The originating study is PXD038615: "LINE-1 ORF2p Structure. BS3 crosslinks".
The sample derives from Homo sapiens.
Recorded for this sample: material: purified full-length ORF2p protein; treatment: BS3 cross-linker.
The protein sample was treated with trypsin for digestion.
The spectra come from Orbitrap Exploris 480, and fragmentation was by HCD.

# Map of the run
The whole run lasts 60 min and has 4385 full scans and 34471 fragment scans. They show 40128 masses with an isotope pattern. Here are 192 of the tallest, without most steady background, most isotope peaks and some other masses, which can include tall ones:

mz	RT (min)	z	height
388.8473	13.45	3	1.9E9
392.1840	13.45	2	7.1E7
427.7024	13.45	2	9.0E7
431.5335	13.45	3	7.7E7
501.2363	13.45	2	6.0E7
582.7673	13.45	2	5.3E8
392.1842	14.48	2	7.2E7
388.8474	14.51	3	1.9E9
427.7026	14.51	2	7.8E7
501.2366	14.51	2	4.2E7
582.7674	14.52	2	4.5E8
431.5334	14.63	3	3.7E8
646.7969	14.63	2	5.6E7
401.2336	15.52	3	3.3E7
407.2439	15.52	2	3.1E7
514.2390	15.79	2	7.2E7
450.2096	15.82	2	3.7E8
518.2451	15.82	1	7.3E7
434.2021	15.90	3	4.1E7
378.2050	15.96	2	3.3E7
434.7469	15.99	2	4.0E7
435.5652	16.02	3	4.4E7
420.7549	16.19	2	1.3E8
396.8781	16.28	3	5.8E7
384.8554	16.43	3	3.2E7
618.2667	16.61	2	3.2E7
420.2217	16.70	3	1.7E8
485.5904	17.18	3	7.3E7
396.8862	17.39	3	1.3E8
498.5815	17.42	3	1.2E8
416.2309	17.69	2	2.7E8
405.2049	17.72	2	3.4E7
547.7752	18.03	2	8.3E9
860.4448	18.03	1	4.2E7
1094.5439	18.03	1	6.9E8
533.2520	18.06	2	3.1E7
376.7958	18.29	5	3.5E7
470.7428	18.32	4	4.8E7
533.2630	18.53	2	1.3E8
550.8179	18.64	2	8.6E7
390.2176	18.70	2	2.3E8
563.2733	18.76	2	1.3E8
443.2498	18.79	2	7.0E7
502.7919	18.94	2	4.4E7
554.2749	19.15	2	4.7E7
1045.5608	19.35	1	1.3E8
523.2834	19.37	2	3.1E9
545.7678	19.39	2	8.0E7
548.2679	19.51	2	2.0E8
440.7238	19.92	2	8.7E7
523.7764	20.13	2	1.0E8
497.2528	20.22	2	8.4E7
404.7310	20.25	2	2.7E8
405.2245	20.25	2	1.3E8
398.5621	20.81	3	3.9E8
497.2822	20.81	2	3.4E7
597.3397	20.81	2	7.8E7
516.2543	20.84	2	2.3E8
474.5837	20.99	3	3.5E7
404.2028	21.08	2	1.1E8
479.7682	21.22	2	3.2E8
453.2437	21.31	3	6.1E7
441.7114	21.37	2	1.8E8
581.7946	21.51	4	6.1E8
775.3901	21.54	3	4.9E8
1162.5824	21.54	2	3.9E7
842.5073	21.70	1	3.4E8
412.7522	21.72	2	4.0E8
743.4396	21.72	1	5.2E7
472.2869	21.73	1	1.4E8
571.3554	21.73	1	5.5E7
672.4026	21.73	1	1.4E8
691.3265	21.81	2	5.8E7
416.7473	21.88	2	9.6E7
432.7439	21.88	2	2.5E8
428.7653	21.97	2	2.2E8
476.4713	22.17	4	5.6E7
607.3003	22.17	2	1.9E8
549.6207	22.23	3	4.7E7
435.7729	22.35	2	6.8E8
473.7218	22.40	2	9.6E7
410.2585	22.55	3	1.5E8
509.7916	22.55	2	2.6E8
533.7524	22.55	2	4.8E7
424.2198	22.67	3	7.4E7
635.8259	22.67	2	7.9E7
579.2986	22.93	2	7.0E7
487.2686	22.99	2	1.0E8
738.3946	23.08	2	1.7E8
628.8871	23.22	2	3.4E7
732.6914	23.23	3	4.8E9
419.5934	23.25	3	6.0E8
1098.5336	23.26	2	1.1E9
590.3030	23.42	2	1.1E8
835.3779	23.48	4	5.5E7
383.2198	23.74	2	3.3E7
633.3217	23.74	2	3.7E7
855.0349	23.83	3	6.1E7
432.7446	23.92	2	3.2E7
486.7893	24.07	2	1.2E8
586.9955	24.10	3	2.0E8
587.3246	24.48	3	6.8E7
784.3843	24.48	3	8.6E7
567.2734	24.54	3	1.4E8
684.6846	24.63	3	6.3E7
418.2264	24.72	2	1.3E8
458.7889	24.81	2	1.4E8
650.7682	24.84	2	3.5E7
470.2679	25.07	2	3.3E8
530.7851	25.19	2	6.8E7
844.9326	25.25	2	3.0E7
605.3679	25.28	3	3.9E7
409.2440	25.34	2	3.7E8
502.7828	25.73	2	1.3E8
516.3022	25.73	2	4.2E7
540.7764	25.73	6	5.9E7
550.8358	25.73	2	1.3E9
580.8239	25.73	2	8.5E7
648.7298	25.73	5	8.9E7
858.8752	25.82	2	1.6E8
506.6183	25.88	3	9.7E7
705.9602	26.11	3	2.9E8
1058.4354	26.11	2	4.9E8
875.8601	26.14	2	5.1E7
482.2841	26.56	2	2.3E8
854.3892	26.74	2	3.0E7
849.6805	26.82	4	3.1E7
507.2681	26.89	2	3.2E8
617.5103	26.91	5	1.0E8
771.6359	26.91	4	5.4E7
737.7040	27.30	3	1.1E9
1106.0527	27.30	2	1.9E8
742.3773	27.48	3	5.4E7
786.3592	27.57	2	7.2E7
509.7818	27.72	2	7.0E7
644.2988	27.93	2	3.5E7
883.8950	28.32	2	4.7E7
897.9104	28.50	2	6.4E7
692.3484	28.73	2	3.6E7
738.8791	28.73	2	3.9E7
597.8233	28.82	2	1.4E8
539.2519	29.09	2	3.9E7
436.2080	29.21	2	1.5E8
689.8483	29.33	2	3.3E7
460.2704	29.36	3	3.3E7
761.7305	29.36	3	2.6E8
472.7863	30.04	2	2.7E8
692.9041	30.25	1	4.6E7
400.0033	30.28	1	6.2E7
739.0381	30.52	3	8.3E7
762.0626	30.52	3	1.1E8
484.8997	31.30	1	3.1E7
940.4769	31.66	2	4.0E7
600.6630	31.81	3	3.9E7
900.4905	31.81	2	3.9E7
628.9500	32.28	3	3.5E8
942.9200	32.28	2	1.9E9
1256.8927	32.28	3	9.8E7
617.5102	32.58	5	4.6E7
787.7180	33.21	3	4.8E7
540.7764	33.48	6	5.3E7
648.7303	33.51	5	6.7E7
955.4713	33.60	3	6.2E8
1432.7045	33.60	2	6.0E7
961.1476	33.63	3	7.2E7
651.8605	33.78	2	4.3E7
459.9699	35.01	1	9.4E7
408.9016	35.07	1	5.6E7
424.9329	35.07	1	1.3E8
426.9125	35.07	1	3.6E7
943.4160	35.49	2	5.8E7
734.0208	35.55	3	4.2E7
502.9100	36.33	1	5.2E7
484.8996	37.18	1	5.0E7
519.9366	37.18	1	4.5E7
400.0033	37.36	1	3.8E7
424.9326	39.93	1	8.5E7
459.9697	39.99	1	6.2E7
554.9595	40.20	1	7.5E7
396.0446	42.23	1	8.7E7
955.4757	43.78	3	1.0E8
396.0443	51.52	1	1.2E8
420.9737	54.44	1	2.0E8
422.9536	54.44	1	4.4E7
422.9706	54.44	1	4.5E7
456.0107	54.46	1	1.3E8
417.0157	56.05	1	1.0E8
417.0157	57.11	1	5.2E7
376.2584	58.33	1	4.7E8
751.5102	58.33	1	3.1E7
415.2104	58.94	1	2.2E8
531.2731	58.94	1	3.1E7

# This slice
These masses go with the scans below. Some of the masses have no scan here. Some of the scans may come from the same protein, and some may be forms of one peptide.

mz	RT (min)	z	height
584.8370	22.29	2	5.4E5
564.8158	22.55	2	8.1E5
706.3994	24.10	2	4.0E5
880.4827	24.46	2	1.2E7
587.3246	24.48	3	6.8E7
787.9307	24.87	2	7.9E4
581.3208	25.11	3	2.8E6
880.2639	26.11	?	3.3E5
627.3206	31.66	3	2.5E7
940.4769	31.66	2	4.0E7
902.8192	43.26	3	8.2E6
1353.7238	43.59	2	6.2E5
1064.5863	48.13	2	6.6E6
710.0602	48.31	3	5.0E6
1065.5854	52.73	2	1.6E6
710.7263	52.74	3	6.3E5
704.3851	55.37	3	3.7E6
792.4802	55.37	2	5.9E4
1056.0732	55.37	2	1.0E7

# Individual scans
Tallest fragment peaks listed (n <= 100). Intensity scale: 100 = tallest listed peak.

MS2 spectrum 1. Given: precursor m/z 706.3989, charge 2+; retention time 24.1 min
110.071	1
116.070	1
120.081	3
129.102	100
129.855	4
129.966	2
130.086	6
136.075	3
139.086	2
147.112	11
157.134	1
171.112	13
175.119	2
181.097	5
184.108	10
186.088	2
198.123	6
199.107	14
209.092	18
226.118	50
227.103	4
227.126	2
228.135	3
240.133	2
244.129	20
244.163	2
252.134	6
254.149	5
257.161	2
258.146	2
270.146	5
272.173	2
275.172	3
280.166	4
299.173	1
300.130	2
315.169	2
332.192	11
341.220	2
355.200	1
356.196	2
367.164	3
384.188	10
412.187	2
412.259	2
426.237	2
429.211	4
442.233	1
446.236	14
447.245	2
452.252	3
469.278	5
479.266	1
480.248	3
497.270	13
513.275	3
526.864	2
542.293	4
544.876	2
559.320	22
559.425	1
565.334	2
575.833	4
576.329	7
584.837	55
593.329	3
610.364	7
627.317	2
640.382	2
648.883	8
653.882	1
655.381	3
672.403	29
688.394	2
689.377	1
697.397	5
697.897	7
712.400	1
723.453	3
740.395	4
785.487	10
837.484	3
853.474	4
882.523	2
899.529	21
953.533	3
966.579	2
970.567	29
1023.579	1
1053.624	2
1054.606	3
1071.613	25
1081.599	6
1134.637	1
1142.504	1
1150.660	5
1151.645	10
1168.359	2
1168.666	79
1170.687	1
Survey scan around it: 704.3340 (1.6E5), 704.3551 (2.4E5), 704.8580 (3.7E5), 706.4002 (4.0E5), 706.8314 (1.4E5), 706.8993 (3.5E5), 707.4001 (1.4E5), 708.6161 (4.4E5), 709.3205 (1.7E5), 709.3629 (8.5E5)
Rank 1: DKPTANIILNGQK (0.99)
Source protein: LINE-1 retrotransposable element ORF2 protein (O00370)
Peaks accounted for:
129.102 → y1-H2O+
130.086 → y1-NH3+
147.112 → y1+
171.112 → internal PT-CO
181.097 → internal PT-H2O
186.088 → internal AN
199.107 → internal PT
226.118 → b2-H2O+
227.103 → b2-NH3+
228.135 → internal NI
244.129 → b2+
252.134 → internal PTA-H2O
257.161 → y2-H2O+
258.146 → y2-NH3+
270.146 → internal PTA
275.172 → y2+
299.173 → internal ANI
300.130 → internal NGQ
315.169 → y3-NH3+
332.192 → y3+
341.220 → internal NII
384.188 → internal PTAN
429.211 → y4-NH3+
442.233 → b4+
446.236 → y4+
497.270 → internal PTANI
542.293 → y5-NH3+
559.320 → y5+
575.833 → y11-H2O++
576.329 → y11-NH3++
584.837 → y11++
627.317 → b6+
648.883 → y12++
655.381 → y6-NH3+
672.403 → y6+
697.397 → precursor-H2O++
697.897 → precursor-H2O++ iso1
712.400 → a7+
740.395 → b7+
785.487 → y7+
853.474 → b8+
899.529 → y8+
953.533 → y9-NH3+
970.567 → y9+
1071.613 → y10+
1150.660 → y11-H2O+
1151.645 → y11-NH3+
1168.666 → y11+

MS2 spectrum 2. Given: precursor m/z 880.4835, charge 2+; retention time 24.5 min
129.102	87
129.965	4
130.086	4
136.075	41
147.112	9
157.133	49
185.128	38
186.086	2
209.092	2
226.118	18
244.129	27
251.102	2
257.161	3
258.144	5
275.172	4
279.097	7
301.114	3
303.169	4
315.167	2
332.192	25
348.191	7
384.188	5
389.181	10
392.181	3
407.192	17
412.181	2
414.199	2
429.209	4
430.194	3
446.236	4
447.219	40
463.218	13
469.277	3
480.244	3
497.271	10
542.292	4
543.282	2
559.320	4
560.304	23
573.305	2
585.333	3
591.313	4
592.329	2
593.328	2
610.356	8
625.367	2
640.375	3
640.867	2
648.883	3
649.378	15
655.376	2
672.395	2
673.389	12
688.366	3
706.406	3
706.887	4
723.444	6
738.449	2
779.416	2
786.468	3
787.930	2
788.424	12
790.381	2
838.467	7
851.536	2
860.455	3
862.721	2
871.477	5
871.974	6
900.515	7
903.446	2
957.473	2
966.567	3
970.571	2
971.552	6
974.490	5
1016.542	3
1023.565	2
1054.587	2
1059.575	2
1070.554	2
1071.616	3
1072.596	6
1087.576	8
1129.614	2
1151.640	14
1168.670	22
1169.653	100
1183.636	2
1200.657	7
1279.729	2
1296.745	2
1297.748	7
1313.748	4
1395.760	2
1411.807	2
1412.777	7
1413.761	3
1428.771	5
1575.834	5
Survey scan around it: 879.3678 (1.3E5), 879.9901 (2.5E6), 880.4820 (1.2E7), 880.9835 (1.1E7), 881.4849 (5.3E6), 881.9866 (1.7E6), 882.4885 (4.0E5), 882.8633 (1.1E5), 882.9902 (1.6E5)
Relative to scan 1, this peptide measures about 348.17 Da heavier. Recurring here: scan 1's y1+, y2+ and y3+.
Rank 1: AIYDKPTANIILN(deam)GQK (0.99)
Source protein: LINE-1 retrotransposable element ORF2 protein (O00370)
Peaks accounted for:
129.102 → y1-H2O+
130.086 → y1-NH3+
136.075 → immonium Y
147.112 → y1+
157.133 → a2+
185.128 → b2+
186.086 → internal AN
244.129 → internal DK
251.102 → internal YD-CO
257.161 → y2-H2O+
258.144 → y2-NH3+
275.172 → y2+
279.097 → internal YD
301.114 → internal N(deam)GQ
315.167 → y3-NH3+
332.192 → y3+
348.191 → b3+
384.188 → internal PTAN
392.181 → internal IYD
407.192 → internal YDK
414.199 → internal LN(deam)GQ
429.209 → y4-H2O+
430.194 → y4-NH3+
447.219 → y4+
463.218 → b4+
497.271 → internal PTANI
543.282 → y5-NH3+
560.304 → y5+
573.305 → b5-H2O+
585.333 → y11++
591.313 → b5+
610.356 → internal PTANII
640.375 → y12-H2O++
640.867 → y12-NH3++
649.378 → y12++
673.389 → y6+
688.366 → b6+
706.887 → y13++
779.416 → y14-H2O++
786.468 → y7+
788.424 → y14++
860.455 → b8+
871.477 → precursor-H2O++
871.974 → precursor-NH3++
900.515 → y8+
957.473 → b9-NH3+
971.552 → y9+
974.490 → b9+
1054.587 → y10-H2O+
1059.575 → a10+
1070.554 → b10-NH3+
1072.596 → y10+
1087.576 → b10+
1151.640 → y11-H2O+
1169.653 → y11+
1183.636 → b11-NH3+
1200.657 → b11+
1279.729 → y12-H2O+
1297.748 → y12+
1313.748 → b12+
1395.760 → y13-NH3+
1412.777 → y13+
1428.771 → b13+
1575.834 → y14+

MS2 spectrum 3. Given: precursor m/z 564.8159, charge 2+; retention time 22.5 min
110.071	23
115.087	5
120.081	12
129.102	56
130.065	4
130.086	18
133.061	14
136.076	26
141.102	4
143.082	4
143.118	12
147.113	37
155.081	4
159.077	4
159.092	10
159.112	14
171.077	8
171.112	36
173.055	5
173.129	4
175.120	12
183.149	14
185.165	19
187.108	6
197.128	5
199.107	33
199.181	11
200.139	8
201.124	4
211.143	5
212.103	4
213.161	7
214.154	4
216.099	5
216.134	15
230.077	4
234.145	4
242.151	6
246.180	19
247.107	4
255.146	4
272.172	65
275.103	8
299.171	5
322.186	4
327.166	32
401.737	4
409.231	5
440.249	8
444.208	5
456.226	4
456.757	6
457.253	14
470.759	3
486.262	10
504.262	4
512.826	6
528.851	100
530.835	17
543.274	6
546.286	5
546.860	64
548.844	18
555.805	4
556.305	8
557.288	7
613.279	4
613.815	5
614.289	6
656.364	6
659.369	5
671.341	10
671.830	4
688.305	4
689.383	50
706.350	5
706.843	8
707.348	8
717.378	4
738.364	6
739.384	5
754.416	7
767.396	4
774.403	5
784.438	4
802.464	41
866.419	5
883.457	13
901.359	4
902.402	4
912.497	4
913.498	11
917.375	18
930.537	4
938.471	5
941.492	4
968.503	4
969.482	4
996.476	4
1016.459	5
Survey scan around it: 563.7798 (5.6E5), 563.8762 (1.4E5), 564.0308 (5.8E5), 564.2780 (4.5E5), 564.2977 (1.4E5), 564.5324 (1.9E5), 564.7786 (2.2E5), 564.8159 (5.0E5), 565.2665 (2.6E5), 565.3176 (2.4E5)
Rank 1: (fo)-GIQLGKEEVK (0.80)
Source protein: LINE-1 retrotransposable element ORF2 protein (O00370), if the peptide is right
Peaks accounted for:
129.102 → y1-H2O+
130.086 → y1-NH3+
147.113 → y1+
171.112 → a2+
199.107 → b2+
246.180 → y2+
299.171 → a3+
327.166 → b3+
401.737 → y7++
440.249 → b4+
444.208 → internal GKEE
456.757 → y8-H2O++
457.253 → y8-NH3++
504.262 → y4+
555.805 → precursor-H2O++
556.305 → precursor-NH3++
689.383 → y6+
754.416 → b7+
802.464 → y7+
866.419 → b8-NH3+
883.457 → b8+
913.498 → y8-NH3+

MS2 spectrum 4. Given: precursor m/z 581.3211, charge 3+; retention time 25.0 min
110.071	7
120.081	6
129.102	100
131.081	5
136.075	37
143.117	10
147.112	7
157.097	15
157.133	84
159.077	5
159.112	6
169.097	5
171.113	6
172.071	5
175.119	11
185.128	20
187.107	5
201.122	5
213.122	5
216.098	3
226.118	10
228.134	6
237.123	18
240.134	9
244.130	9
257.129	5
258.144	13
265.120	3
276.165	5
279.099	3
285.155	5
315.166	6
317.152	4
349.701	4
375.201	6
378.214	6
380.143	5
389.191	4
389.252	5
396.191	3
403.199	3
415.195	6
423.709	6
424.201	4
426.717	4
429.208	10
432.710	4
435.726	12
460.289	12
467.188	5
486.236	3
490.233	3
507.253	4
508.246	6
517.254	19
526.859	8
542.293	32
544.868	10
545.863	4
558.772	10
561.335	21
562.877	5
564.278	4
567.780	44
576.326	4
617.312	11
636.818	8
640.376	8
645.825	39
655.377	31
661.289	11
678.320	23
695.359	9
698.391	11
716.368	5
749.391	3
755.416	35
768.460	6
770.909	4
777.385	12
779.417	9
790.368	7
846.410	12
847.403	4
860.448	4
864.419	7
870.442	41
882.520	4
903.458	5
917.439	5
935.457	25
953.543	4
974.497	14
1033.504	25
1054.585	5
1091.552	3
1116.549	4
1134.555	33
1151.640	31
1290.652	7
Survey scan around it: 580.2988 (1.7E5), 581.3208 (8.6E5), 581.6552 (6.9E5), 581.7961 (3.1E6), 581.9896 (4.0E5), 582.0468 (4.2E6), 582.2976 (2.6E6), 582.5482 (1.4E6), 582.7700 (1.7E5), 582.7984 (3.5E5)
Against scan 2, this peptide measures about 18.01 Da lighter. Shared peaks include scan 2's b2+, b8+, b9+ and y1+. Moved by the same mass: scan 2's y4+ to 429.208, y5+ to 542.293, y6+ to 655.377, y7+ to 768.460, y9+ to 953.543.
Rank 1: AIYDKPTANIILNGQ(-nh3)K (0.75)
Source protein: LINE-1 retrotransposable element ORF2 protein (O00370), if the peptide is right
Peaks accounted for:
129.102 → y1-H2O+
136.075 → immonium Y
147.112 → y1+
157.133 → a2+
185.128 → b2+
240.134 → y2-H2O+
258.144 → y2+
285.155 → internal LNG
315.166 → y3+
429.208 → y4+
542.293 → y5+
576.326 → y11++
640.376 → y12++
655.377 → y6+
768.460 → y7+
770.909 → y14-NH3++
779.417 → y14++
860.448 → b8+
953.543 → y9+
974.497 → b9+
1054.585 → y10+
1151.640 → y11+

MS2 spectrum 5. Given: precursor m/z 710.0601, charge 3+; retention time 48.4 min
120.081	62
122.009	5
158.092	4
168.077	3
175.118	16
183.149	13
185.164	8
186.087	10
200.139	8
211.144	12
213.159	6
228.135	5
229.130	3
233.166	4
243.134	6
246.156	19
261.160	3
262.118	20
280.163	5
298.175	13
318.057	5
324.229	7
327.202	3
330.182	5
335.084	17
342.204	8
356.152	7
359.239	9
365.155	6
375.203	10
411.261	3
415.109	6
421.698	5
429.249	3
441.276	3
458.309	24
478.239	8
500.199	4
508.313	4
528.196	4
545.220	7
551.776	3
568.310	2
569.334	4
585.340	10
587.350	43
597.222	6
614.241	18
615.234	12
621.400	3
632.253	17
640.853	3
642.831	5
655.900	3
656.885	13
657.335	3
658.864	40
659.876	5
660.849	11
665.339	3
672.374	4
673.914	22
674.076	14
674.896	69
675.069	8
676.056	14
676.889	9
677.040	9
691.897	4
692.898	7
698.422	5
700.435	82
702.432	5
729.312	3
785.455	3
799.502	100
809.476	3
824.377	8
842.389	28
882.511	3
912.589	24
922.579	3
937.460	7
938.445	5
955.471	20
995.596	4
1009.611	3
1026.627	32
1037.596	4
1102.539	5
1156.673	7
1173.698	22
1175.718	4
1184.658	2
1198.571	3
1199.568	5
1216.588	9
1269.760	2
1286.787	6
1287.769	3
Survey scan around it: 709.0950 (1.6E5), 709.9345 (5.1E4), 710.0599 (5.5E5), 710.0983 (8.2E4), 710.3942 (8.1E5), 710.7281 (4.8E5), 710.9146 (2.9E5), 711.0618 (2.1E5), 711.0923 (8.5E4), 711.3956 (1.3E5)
Rank 1: QGC(mmts)PLSPLLFNIVLEVLAR (0.99)
Source protein: LINE-1 retrotransposable element ORF2 protein (O00370)
Peaks accounted for:
120.081 → immonium F
158.092 → a2+
168.077 → b2-H2O+
175.118 → y1+
183.149 → internal PL-CO
185.164 → internal IV-CO
186.087 → b2+
200.139 → internal NI-CO
211.144 → internal PL
213.159 → internal IV
228.135 → internal NI
229.130 → y2-NH3+
233.166 → internal LF-CO
243.134 → internal LE
246.156 → y2+
261.160 → internal LF
262.118 → internal FN
280.163 → internal PLS-H2O
298.175 → internal PLS
318.057 → b3-NH3+
324.229 → internal PLL
327.202 → internal NIV
335.084 → b3+
342.204 → y6-NH3++
359.239 → y3+
375.203 → internal LFN
411.261 → internal LSPL
415.109 → b4-NH3+
458.309 → y4+
508.313 → internal PLSPL
528.196 → b5-NH3+
545.220 → b5+
585.340 → internal PLLFN
587.350 → y5+
614.241 → b6-H2O+
621.400 → internal PLSPLL
632.253 → b6+
698.422 → internal PLLFNI
700.435 → y6+
799.502 → y7+
824.377 → b8-H2O+
842.389 → b8+
912.589 → y8+
937.460 → b9-H2O+
938.445 → b9-NH3+
955.471 → b9+
1009.611 → y9-NH3+
1026.627 → y9+
1102.539 → b10+
1156.673 → y10-NH3+
1173.698 → y10+
1198.571 → b11-H2O+
1199.568 → b11-NH3+
1216.588 → b11+
1269.760 → y11-NH3+
1286.787 → y11+

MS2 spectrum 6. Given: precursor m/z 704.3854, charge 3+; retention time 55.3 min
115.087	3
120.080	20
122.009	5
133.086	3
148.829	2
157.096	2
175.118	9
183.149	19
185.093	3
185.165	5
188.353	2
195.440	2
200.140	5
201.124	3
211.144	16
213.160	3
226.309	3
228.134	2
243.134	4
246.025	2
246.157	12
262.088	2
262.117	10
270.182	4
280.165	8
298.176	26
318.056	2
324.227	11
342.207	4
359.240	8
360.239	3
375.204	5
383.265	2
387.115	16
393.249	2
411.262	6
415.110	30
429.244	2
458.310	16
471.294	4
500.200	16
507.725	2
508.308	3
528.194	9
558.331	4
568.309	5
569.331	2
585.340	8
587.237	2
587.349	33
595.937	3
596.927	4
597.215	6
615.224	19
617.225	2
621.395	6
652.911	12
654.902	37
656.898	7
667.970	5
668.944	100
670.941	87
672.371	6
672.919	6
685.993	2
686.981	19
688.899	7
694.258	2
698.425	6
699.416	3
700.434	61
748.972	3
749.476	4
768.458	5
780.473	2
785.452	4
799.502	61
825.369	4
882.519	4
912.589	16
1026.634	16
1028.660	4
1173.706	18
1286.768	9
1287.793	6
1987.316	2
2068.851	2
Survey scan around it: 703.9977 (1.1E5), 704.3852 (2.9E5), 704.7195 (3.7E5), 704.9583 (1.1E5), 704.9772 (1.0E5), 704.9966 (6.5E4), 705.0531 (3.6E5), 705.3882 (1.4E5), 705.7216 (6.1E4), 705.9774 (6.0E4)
Compared with scan 5, this peptide measures about 17.02 Da lighter. Shared peaks include scan 5's y4+, y5+, y6+, y7+, y8+, y9+, y10+ and y11+. Shifted by that mass: scan 5's b3+ to 318.056, b5+ to 528.194, b6+ to 615.224, b8+ to 825.369.
Rank 1: (pyro)-QGC(mmts)PLSPLLFNIVLEVLAR (0.99)
Source protein: LINE-1 retrotransposable element ORF2 protein (O00370)
Peaks accounted for:
120.080 → immonium F
175.118 → y1+
246.157 → y2+
280.165 → internal PLS-H2O
298.176 → internal PLS
318.056 → b3+
324.227 → internal PLL
342.207 → y6-NH3++
359.240 → y3+
375.204 → internal LFN
387.115 → a4+
411.262 → internal LSPL
415.110 → b4+
458.310 → y4+
471.294 → internal PLLF
500.200 → a5+
528.194 → b5+
569.331 → y5-H2O+
585.340 → internal PLLFN
587.349 → y5+
597.215 → b6-H2O+
615.224 → b6+
621.395 → internal PLSPLL
694.258 → b7-H2O+
698.425 → internal PLLFNI
700.434 → y6+
748.972 → y13++
749.476 → y13++ iso1
799.502 → y7+
825.369 → b8+
912.589 → y8+
1026.634 → y9+
1173.706 → y10+
1286.768 → y11+

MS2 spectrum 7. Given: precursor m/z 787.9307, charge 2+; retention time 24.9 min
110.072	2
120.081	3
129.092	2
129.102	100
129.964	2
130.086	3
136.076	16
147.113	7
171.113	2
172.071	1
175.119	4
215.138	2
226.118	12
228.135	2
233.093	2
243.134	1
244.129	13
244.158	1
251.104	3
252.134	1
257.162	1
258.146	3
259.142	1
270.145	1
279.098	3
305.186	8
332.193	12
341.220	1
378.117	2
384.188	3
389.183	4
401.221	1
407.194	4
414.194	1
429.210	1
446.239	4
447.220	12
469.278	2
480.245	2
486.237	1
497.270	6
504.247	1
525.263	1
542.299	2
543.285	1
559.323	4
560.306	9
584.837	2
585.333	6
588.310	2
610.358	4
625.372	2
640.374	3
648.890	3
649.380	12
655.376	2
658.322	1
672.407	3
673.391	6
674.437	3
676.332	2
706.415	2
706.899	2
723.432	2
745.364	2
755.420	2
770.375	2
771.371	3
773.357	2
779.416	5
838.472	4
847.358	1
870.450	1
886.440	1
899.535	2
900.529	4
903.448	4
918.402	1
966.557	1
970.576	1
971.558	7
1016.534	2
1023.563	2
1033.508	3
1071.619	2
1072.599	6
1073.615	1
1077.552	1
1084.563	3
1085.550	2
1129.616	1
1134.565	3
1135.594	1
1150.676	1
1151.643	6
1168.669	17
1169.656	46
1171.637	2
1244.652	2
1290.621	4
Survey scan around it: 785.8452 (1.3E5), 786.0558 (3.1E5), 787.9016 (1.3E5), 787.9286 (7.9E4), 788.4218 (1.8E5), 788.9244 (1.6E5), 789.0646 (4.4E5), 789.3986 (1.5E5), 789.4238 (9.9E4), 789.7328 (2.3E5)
Relative to scan 1, this peptide measures about 163.06 Da heavier. Shared peaks include scan 1's y5+, y6+, y8+, y9+, y10+, y11+, y11++ and y12++. Shifted by that mass: that scan's b2+ to 407.194 (b3+ here), b7+ to 903.448 (b8+ here), b8+ to 1016.534 (b9+ here).
Rank 1: YDKPTANIILNGQK (0.99)
Source protein: LINE-1 retrotransposable element ORF2 protein (O00370)
Peaks accounted for:
129.102 → y1-H2O+
130.086 → y1-NH3+
136.076 → immonium Y
147.113 → y1+
251.104 → a2+
252.134 → internal PTA-H2O
257.162 → y2-H2O+
258.146 → y2-NH3+
270.145 → internal PTA
279.098 → b2+
332.193 → y3+
341.220 → internal NII
384.188 → internal PTAN
389.183 → b3-H2O+
407.194 → b3+
429.210 → y4-NH3+
446.239 → y4+
486.237 → b4-H2O+
497.270 → internal PTANI
504.247 → b4+
542.299 → y5-NH3+
559.323 → y5+
584.837 → y11++
610.358 → internal PTANII
640.374 → y12-NH3++
648.890 → y12++
655.376 → y6-NH3+
658.322 → b6-H2O+
672.407 → y6+
676.332 → b6+
773.357 → b7-NH3+
779.416 → precursor-NH3++
886.440 → b8-NH3+
899.535 → y8+
903.448 → b8+
970.576 → y9+
1016.534 → b9+
1071.619 → y10+
1129.616 → b10+
1150.676 → y11-H2O+
1151.643 → y11-NH3+
1168.669 → y11+

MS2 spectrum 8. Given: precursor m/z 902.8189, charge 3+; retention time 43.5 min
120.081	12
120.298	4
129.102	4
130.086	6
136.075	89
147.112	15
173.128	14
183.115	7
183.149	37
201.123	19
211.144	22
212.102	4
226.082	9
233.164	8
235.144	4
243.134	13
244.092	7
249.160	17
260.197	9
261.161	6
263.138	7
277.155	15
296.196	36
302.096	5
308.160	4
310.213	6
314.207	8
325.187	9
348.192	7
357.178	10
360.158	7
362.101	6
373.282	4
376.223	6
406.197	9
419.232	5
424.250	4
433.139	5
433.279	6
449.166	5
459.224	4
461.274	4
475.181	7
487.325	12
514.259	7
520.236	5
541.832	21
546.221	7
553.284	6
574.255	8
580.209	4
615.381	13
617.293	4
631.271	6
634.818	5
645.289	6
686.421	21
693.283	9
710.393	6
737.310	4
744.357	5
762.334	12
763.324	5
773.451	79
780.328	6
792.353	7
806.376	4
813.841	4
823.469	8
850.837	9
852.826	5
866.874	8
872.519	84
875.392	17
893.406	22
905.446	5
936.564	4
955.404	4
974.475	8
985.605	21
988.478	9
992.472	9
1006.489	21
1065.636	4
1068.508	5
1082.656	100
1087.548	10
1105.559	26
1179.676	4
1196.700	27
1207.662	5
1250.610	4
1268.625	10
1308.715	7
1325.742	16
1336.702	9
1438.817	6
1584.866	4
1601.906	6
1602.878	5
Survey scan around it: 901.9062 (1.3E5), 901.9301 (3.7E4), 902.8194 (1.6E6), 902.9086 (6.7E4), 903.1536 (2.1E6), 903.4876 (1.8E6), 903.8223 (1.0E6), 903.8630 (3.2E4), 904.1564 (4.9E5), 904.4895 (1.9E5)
Rank 1: LSLFADDMIVYLENPIVSAQNLLK (0.99)
Source protein: LINE-1 retrotransposable element ORF2 protein (O00370)
Peaks accounted for:
120.081 → immonium F
129.102 → y1-H2O+
130.086 → y1-NH3+
136.075 → immonium Y
147.112 → y1+
173.128 → a2+
183.115 → b2-H2O+
183.149 → internal PI-CO
201.123 → b2+
211.144 → internal PI
212.102 → internal NP
226.082 → internal EN-H2O
233.164 → internal LF-CO
235.144 → internal VY-CO
243.134 → internal LE
244.092 → internal EN
249.160 → internal YL-CO
260.197 → y2+
261.161 → internal LF
263.138 → internal VY
277.155 → internal YL
296.196 → b3-H2O+
302.096 → internal ADD
310.213 → internal PIV
314.207 → b3+
325.187 → internal NPI
348.192 → internal SLF
357.178 → internal LEN
360.158 → internal DMI
362.101 → internal DDM
373.282 → y3+
376.223 → internal IVY
406.197 → internal YLE
433.139 → internal ADDM
433.279 → a4+
449.166 → internal FADD
459.224 → internal DMIV
461.274 → b4+
487.325 → y4+
520.236 → internal YLEN
541.832 → y10++
615.381 → y5+
686.421 → y6+
744.357 → b7-H2O+
773.451 → y7+
872.519 → y8+
875.392 → b8-H2O+
893.406 → b8+
985.605 → y9+
988.478 → b9-H2O+
1006.489 → b9+
1065.636 → y10-NH3+
1082.656 → y10+
1087.548 → b10-H2O+
1105.559 → b10+
1179.676 → y11-NH3+
1196.700 → y11+
1250.610 → b11-H2O+
1268.625 → b11+
1308.715 → y12-NH3+
1325.742 → y12+
1438.817 → y13+
1584.866 → y14-NH3+

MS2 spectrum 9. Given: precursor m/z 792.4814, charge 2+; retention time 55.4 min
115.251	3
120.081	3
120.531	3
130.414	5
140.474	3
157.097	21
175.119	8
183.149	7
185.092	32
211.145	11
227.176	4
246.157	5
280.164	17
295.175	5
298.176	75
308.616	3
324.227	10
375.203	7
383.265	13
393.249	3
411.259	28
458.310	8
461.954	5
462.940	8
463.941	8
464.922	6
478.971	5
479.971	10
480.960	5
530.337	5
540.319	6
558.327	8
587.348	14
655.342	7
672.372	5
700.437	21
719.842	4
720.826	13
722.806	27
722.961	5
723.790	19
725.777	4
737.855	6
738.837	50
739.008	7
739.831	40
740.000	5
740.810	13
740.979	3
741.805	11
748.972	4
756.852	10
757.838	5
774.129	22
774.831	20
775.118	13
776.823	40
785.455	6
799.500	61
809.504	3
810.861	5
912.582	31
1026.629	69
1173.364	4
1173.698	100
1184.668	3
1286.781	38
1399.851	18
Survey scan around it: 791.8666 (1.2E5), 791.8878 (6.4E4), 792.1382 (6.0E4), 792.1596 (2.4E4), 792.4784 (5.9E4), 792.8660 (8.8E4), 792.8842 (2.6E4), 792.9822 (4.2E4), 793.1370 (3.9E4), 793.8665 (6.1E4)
Relative to scan 5, this peptide measures about 544.21 Da lighter. Recurring here: scan 5's y4+, y5+, y6+, y7+, y8+, y9+, y10+ and y11+. Shifted by that mass: that scan's b8+ to 298.176 (b3+ here), b9+ to 411.259 (b4+ here), b10+ to 558.327 (b5+ here), b11+ to 672.372 (b6+ here).
Rank 1: SPLLFNIVLEVLAR (0.99)
Source protein: LINE-1 retrotransposable element ORF2 protein (O00370)
Peaks accounted for:
120.081 → immonium F
157.097 → a2+
175.119 → y1+
183.149 → internal PL-CO
185.092 → b2+
211.145 → internal PL
227.176 → internal LL
246.157 → y2+
280.164 → b3-H2O+
298.176 → b3+
324.227 → internal PLL
375.203 → internal LFN
383.265 → a4+
393.249 → b4-H2O+
411.259 → b4+
458.310 → y4+
530.337 → a5+
540.319 → b5-H2O+
558.327 → b5+
587.348 → y5+
655.342 → b6-NH3+
672.372 → b6+
700.437 → y6+
785.455 → b7+
799.500 → y7+
912.582 → y8+
1026.629 → y9+
1173.698 → y10+
1286.781 → y11+
1399.851 → y12+

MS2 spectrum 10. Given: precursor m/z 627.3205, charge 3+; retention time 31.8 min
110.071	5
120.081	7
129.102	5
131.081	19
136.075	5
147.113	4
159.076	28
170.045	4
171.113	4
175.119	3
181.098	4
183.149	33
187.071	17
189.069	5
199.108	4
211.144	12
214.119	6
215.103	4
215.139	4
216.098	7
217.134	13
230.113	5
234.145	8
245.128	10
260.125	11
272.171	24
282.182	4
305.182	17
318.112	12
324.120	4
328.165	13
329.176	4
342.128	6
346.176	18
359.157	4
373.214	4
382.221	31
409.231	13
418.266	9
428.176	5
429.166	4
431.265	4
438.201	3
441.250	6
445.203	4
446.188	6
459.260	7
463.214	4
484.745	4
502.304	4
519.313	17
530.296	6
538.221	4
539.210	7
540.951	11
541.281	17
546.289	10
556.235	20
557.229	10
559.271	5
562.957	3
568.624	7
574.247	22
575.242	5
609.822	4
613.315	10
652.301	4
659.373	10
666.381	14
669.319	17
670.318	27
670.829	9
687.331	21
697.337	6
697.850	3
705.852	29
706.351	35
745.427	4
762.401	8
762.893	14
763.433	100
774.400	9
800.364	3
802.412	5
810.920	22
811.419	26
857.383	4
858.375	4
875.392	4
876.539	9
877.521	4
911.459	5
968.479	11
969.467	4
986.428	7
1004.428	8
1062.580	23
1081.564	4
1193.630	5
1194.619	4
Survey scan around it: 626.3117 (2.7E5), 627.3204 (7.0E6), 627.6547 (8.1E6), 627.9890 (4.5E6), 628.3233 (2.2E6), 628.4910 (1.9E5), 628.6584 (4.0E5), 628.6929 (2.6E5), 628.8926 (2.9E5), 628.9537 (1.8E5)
Rank 1: QTESQIMGELPFTIASK (0.99)
Source protein: LINE-1 retrotransposable element ORF2 protein (O00370)
Peaks accounted for:
120.081 → immonium F
129.102 → y1-H2O+
147.113 → y1+
230.113 → b2+
234.145 → y2+
305.182 → y3+
318.112 → internal MGE
328.165 → internal PFT-H2O
342.128 → b3-NH3+
346.176 → internal PFT
359.157 → b3+
373.214 → y7-H2O++
382.221 → y7++
418.266 → y4+
428.176 → b4-H2O+
429.166 → b4-NH3+
446.188 → b4+
459.260 → internal LPFT
519.313 → y5+
530.296 → internal PFTIA
556.235 → b5-H2O+
574.247 → b5+
666.381 → y6+
669.319 → b6-H2O+
687.331 → b6+
745.427 → y7-H2O+
763.433 → y7+
800.364 → b7-H2O+
857.383 → b8-H2O+
875.392 → b8+
986.428 → b9-H2O+
1004.428 → b9+
1062.580 → y10+
1193.630 → y11+

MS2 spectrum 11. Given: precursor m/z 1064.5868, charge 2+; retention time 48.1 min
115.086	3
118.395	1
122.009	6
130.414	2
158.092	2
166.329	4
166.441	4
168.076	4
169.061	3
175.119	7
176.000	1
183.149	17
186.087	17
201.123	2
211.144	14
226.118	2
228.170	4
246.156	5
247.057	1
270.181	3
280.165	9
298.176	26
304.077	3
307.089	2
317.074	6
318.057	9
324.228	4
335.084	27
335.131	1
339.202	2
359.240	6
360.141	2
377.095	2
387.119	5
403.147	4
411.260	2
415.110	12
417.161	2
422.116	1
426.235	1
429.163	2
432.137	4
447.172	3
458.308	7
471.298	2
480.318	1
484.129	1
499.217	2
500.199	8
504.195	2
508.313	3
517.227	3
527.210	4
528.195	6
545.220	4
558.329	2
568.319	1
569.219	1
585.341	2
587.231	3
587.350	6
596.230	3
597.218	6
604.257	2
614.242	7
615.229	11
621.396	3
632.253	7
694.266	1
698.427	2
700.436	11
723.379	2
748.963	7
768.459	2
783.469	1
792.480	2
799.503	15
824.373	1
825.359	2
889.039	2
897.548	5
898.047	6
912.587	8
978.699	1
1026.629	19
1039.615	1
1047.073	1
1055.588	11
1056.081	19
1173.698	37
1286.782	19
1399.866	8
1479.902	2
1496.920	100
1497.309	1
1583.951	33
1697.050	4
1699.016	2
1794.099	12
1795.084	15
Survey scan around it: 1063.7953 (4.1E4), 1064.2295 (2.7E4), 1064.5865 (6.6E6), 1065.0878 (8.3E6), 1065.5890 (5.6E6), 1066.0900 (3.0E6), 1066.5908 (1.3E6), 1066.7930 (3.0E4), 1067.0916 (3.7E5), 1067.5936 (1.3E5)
Same neutral mass as scan 5, at another charge and at about the same time. Recurring here: that scan's y4+, y5+, y6+, y7+, y8+, y9+, y10+ and y11+.
Rank 1: QGC(mmts)PLSPLLFNIVLEVLAR (0.99)
Source protein: LINE-1 retrotransposable element ORF2 protein (O00370)
Peaks accounted for:
158.092 → a2+
168.076 → b2-H2O+
169.061 → b2-NH3+
175.119 → y1+
183.149 → internal PL-CO
186.087 → b2+
201.123 → internal LS
211.144 → internal PL
246.156 → y2+
247.057 → internal C(mmts)P
280.165 → internal PLS-H2O
298.176 → internal PLS
304.077 → internal GC(mmts)P
307.089 → a3+
317.074 → b3-H2O+
318.057 → b3-NH3+
324.228 → internal PLL
335.084 → b3+
359.240 → y3+
360.141 → internal C(mmts)PL
411.260 → internal LSPL
415.110 → b4-NH3+
417.161 → internal GC(mmts)PL
432.137 → b4+
447.172 → internal C(mmts)PLS
458.308 → y4+
471.298 → internal PLLF
508.313 → internal PLSPL
517.227 → a5+
527.210 → b5-H2O+
528.195 → b5-NH3+
545.220 → b5+
585.341 → internal PLLFN
587.350 → y5+
604.257 → a6+
614.242 → b6-H2O+
615.229 → b6-NH3+
621.396 → internal PLSPLL
632.253 → b6+
698.427 → internal PLLFNI
700.436 → y6+
748.963 → y13++
783.469 → y14-H2O++
792.480 → y14++
799.503 → y7+
824.373 → b8-H2O+
825.359 → b8-NH3+
889.039 → y16-NH3++
897.548 → y16++
898.047 → y16++ iso1
912.587 → y8+
1026.629 → y9+
1055.588 → precursor-H2O++
1056.081 → precursor-NH3++
1173.698 → y10+
1286.782 → y11+
1399.866 → y12+
1479.902 → y13-NH3+
1496.920 → y13+
1583.951 → y14+
1794.099 → y16+

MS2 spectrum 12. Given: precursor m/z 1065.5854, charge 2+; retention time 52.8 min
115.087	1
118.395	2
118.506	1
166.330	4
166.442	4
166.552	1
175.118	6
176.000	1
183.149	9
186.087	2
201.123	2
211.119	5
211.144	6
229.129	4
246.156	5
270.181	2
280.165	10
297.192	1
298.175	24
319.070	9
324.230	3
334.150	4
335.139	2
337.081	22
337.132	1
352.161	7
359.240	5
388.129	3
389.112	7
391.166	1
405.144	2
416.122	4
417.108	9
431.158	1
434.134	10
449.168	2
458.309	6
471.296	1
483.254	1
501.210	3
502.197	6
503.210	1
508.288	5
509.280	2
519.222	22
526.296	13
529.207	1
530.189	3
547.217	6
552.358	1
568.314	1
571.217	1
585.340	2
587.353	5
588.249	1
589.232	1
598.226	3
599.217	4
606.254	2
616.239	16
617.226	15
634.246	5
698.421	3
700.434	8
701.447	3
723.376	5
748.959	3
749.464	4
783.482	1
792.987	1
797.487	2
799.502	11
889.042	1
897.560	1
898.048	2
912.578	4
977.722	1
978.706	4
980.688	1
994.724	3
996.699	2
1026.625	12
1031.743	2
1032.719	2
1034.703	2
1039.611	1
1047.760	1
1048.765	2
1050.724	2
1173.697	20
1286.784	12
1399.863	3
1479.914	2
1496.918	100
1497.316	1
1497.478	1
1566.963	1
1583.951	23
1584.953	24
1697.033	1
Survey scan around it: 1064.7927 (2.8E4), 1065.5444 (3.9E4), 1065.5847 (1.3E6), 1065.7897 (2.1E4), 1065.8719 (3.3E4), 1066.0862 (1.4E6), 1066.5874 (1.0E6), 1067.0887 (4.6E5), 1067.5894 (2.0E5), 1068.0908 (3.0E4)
Compared with scan 11, the neutral mass is about 2.00 Da heavier. The peaks in common include that scan's y8+, y9+, y10+, y11+, y12+, y13+, y13++ and y14+. Shifted by that mass: scan 11's b3+ to 337.081, b4+ to 434.134, b5+ to 547.217, b6+ to 634.246.
Rank 1: QGC(triox)PLSPLLFNIVLEVLAR (0.90)
Source protein: LINE-1 retrotransposable element ORF2 protein (O00370)
Peaks accounted for:
175.118 → y1+
183.149 → internal PL-CO
186.087 → b2+
201.123 → internal LS
211.144 → internal PL
229.129 → y2-NH3+
246.156 → y2+
280.165 → internal PLS-H2O
298.175 → internal PLS
319.070 → b3-H2O+
324.230 → internal PLL
337.081 → b3+
359.240 → y3+
416.122 → b4-H2O+
417.108 → b4-NH3+
434.134 → b4+
449.168 → internal C(triox)PLS
458.309 → y4+
471.296 → internal PLLF
519.222 → a5+
529.207 → b5-H2O+
530.189 → b5-NH3+
547.217 → b5+
585.340 → internal PLLFN
587.353 → y5+
606.254 → a6+
616.239 → b6-H2O+
617.226 → b6-NH3+
634.246 → b6+
698.421 → internal PLLFNI
700.434 → y6+
748.959 → y13++
749.464 → y13++ iso1
799.502 → y7+
889.042 → y16-NH3++
912.578 → y8+
1026.625 → y9+
1173.697 → y10+
1286.784 → y11+
1399.863 → y12+
1496.918 → y13+
1583.951 → y14+
1584.953 → y14+ iso1
1697.033 → y15+

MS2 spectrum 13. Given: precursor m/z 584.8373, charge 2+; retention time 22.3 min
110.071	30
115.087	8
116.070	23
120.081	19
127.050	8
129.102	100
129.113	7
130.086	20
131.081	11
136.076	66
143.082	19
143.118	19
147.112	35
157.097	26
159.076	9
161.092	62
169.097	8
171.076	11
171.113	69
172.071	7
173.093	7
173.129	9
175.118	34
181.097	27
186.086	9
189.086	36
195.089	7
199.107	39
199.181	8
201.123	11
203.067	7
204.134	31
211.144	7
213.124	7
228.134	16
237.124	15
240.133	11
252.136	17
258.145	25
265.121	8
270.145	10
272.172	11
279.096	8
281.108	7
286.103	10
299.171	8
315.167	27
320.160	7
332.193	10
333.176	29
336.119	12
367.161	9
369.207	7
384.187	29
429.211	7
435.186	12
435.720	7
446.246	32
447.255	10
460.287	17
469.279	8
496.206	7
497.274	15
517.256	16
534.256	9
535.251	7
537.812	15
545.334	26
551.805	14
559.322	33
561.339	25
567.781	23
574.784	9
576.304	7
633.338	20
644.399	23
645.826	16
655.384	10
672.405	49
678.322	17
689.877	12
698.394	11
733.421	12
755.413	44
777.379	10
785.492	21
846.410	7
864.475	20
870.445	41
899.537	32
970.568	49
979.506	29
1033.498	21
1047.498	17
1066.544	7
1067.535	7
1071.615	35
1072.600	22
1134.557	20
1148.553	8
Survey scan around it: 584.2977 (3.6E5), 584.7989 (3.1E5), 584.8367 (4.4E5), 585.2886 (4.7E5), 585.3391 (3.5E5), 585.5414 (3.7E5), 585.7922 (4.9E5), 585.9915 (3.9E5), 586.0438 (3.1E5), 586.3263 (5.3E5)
Against scan 1, the neutral mass is about 243.12 Da lighter. The peaks in common include that scan's y1+, y3+, y5+, y6+, y7+, y8+, y9+ and y10+. Moved by the same mass: that scan's b4+ to 199.107 (b2+ here), b6+ to 384.187 (b4+ here), b7+ to 497.274 (b5+ here).
Rank 1: PTANIILNGQK (0.99)
Source protein: LINE-1 retrotransposable element ORF2 protein (O00370)
Peaks accounted for:
129.102 → y1-H2O+
130.086 → y1-NH3+
147.112 → y1+
171.113 → a2+
181.097 → b2-H2O+
199.107 → b2+
252.136 → b3-H2O+
258.145 → y2-NH3+
270.145 → b3+
299.171 → internal ANI
315.167 → y3-NH3+
332.193 → y3+
367.161 → b4-NH3+
384.187 → b4+
429.211 → y4-NH3+
469.279 → a5+
497.274 → b5+
559.322 → y5+
655.384 → y6-NH3+
672.405 → y6+
785.492 → y7+
899.537 → y8+
970.568 → y9+
1071.615 → y10+

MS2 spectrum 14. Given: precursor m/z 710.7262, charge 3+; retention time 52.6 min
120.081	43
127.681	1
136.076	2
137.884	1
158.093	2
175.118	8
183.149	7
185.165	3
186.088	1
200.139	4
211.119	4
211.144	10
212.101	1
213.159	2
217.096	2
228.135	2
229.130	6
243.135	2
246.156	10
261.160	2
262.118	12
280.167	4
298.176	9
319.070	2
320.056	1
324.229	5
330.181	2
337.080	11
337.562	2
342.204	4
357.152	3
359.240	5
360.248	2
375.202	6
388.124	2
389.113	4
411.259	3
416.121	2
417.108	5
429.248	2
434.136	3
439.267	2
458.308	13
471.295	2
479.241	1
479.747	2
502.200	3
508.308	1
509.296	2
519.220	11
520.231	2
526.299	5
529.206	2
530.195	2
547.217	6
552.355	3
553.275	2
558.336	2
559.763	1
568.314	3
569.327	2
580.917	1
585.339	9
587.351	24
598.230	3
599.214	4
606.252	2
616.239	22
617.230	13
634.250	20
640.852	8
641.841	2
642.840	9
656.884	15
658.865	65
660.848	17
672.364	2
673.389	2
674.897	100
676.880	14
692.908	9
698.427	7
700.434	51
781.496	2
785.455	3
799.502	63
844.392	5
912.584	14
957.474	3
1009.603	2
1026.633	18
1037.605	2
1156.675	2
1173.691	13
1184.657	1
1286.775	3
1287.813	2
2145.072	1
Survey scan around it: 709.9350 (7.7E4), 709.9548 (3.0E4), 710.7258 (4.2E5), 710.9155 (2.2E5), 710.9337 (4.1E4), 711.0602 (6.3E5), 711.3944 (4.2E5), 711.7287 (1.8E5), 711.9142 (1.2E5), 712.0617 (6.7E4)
The same neutral mass as scan 12, in a different charge state and at about the same time. Shared peaks include that scan's y4+, y5+, y6+, y7+, y8+, y9+, y10+ and y11+.
Rank 1: QGC(triox)PLSPLLFNIVLEVLAR (0.90)
Source protein: LINE-1 retrotransposable element ORF2 protein (O00370)
Peaks accounted for:
120.081 → immonium F
158.093 → a2+
175.118 → y1+
183.149 → internal PL-CO
185.165 → internal IV-CO
186.088 → b2+
200.139 → internal NI-CO
211.144 → internal PL
213.159 → internal IV
228.135 → internal NI
229.130 → y2-NH3+
243.135 → internal LE
246.156 → y2+
261.160 → internal LF
262.118 → internal FN
280.167 → internal PLS-H2O
298.176 → internal PLS
319.070 → b3-H2O+
320.056 → b3-NH3+
324.229 → internal PLL
337.080 → b3+
342.204 → y6-NH3++
359.240 → y3+
375.202 → internal LFN
411.259 → internal LSPL
416.121 → b4-H2O+
417.108 → b4-NH3+
434.136 → b4+
458.308 → y4+
471.295 → internal PLLF
519.220 → a5+
529.206 → b5-H2O+
530.195 → b5-NH3+
547.217 → b5+
585.339 → internal PLLFN
587.351 → y5+
606.252 → a6+
616.239 → b6-H2O+
617.230 → b6-NH3+
634.250 → b6+
698.427 → internal PLLFNI
700.434 → y6+
781.496 → y7-H2O+
799.502 → y7+
844.392 → b8+
912.584 → y8+
957.474 → b9+
1009.603 → y9-NH3+
1026.633 → y9+
1156.675 → y10-NH3+
1173.691 → y10+
1286.775 → y11+

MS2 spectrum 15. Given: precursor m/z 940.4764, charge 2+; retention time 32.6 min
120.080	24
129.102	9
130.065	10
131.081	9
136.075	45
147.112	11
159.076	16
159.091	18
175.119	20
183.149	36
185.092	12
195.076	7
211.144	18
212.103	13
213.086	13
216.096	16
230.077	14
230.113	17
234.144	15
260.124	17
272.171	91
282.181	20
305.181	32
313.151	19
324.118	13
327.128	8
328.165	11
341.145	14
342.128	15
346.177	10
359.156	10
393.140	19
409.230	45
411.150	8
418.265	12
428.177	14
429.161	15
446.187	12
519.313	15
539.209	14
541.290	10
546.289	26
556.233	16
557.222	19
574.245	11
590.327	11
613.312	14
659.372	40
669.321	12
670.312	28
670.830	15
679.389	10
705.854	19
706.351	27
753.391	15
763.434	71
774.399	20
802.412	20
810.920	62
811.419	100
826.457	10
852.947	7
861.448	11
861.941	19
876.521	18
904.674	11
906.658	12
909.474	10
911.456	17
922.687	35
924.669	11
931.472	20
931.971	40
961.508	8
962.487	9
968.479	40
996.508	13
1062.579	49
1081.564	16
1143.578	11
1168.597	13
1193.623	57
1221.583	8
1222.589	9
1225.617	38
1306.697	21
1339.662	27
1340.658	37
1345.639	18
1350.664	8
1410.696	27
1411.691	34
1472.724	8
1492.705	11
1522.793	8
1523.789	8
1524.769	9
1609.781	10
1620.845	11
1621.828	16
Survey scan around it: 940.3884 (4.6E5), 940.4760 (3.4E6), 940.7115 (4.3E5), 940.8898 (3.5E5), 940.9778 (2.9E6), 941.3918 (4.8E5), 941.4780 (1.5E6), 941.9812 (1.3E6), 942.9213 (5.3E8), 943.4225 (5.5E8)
The same neutral mass as scan 10, in a different charge state. Recurring here: scan 10's y1+, y2+, y3+, y4+, y5+, y7+, y10+ and y11+.
Rank 1: QTESQIMGELPFTIASK (0.99)
Source protein: LINE-1 retrotransposable element ORF2 protein (O00370)
Peaks accounted for:
120.080 → immonium F
129.102 → y1-H2O+
147.112 → y1+
212.103 → b2-H2O+
213.086 → b2-NH3+
230.113 → b2+
234.144 → y2+
305.181 → y3+
328.165 → internal PFT-H2O
341.145 → b3-H2O+
342.128 → b3-NH3+
346.177 → internal PFT
359.156 → b3+
418.265 → y4+
428.177 → b4-H2O+
429.161 → b4-NH3+
446.187 → b4+
519.313 → y5+
556.233 → b5-H2O+
557.222 → b5-NH3+
574.245 → b5+
669.321 → b6-H2O+
763.434 → y7+
876.521 → y8+
931.472 → precursor-H2O++
931.971 → precursor-H2O++ iso1
1062.579 → y10+
1193.623 → y11+
1306.697 → y12+

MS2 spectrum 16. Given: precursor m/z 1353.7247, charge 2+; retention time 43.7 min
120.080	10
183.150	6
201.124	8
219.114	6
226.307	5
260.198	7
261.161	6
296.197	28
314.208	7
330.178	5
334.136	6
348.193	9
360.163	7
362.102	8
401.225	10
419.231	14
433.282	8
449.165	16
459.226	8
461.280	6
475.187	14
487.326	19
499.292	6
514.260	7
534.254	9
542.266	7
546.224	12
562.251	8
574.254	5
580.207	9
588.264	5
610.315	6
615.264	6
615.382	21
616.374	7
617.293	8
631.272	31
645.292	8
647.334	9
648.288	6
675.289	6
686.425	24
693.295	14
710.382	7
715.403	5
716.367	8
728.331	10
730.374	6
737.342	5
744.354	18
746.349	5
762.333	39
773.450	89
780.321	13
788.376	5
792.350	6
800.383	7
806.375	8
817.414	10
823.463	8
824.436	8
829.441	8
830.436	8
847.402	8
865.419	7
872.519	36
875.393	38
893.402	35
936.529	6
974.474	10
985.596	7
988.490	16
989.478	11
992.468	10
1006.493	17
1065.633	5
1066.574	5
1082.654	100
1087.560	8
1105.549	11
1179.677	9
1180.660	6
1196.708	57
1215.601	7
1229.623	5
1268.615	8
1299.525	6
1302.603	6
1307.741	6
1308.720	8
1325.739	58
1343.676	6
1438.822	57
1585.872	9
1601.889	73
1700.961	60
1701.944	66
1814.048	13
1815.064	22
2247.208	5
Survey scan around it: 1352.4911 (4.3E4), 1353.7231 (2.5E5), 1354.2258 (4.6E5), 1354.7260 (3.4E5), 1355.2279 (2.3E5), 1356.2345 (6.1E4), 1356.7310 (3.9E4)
Same neutral mass as scan 8, in a different charge state and at about the same time. Shared peaks include that scan's y6+, y7+, y8+, y9+, y10+, y11+, y12+ and y13+.
Rank 1: LSLFADDMIVYLENPIVSAQNLLK (0.99)
Source protein: LINE-1 retrotransposable element ORF2 protein (O00370)
Peaks accounted for:
120.080 → immonium F
201.124 → b2+
219.114 → internal FA
260.198 → y2+
261.161 → internal LF
296.197 → b3-H2O+
314.208 → b3+
348.193 → internal SLF
362.102 → internal DDM
419.231 → internal SLFA
433.282 → a4+
449.165 → internal FADD
459.226 → internal DMIV
461.280 → b4+
475.187 → internal DDMI
487.326 → y4+
615.382 → y5+
647.334 → b6+
686.425 → y6+
744.354 → b7-H2O+
773.450 → y7+
872.519 → y8+
875.393 → b8-H2O+
893.402 → b8+
985.596 → y9+
988.490 → b9-H2O+
1006.493 → b9+
1065.633 → y10-NH3+
1082.654 → y10+
1087.560 → b10-H2O+
1105.549 → b10+
1179.677 → y11-NH3+
1196.708 → y11+
1268.615 → b11+
1307.741 → y12-H2O+
1308.720 → y12-NH3+
1325.739 → y12+
1438.822 → y13+
1601.889 → y14+
1700.961 → y15+
1814.048 → y16+
1815.064 → y16+ iso1

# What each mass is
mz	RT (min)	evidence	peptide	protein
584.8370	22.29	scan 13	PTANIILNGQK	LINE-1 retrotransposable element ORF2 protein (O00370)
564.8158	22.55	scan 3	(fo)-GIQLGKEEVK (uncertain)	LINE-1 retrotransposable element ORF2 protein (O00370), if the peptide is right
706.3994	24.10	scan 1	DKPTANIILNGQK	LINE-1 retrotransposable element ORF2 protein (O00370)
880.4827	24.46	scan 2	AIYDKPTANIILN(deam)GQK	LINE-1 retrotransposable element ORF2 protein (O00370)
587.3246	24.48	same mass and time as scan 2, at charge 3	AIYDKPTANIILN(deam)GQK	LINE-1 retrotransposable element ORF2 protein (O00370)
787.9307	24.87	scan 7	YDKPTANIILNGQK	LINE-1 retrotransposable element ORF2 protein (O00370)
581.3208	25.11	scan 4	AIYDKPTANIILNGQ(-nh3)K (uncertain)	LINE-1 retrotransposable element ORF2 protein (O00370), if the peptide is right
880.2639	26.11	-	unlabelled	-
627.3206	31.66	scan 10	QTESQIMGELPFTIASK	LINE-1 retrotransposable element ORF2 protein (O00370)
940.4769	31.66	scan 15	QTESQIMGELPFTIASK	LINE-1 retrotransposable element ORF2 protein (O00370)
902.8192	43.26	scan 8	LSLFADDMIVYLENPIVSAQNLLK	LINE-1 retrotransposable element ORF2 protein (O00370)
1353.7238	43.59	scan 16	LSLFADDMIVYLENPIVSAQNLLK	LINE-1 retrotransposable element ORF2 protein (O00370)
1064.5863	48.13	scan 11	QGC(mmts)PLSPLLFNIVLEVLAR	LINE-1 retrotransposable element ORF2 protein (O00370)
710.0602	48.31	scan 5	QGC(mmts)PLSPLLFNIVLEVLAR	LINE-1 retrotransposable element ORF2 protein (O00370)
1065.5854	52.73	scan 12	QGC(triox)PLSPLLFNIVLEVLAR	LINE-1 retrotransposable element ORF2 protein (O00370)
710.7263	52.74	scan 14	QGC(triox)PLSPLLFNIVLEVLAR	LINE-1 retrotransposable element ORF2 protein (O00370)
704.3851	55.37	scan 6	(pyro)-QGC(mmts)PLSPLLFNIVLEVLAR	LINE-1 retrotransposable element ORF2 protein (O00370)
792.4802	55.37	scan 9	SPLLFNIVLEVLAR	LINE-1 retrotransposable element ORF2 protein (O00370)
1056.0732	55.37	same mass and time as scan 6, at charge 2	(pyro)-QGC(mmts)PLSPLLFNIVLEVLAR	LINE-1 retrotransposable element ORF2 protein (O00370)

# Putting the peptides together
- Scans 1, 2, 5, 6, 7, 8, 9, 10, 11, 12, 13, 14, 15 and 16: 8 peptides of LINE-1 retrotransposable element ORF2 protein (O00370). These scans cover residues 632-647, 659-677, 697-720 and 748-764 of its 1275 residues. Scans 3 and 4 may belong here too.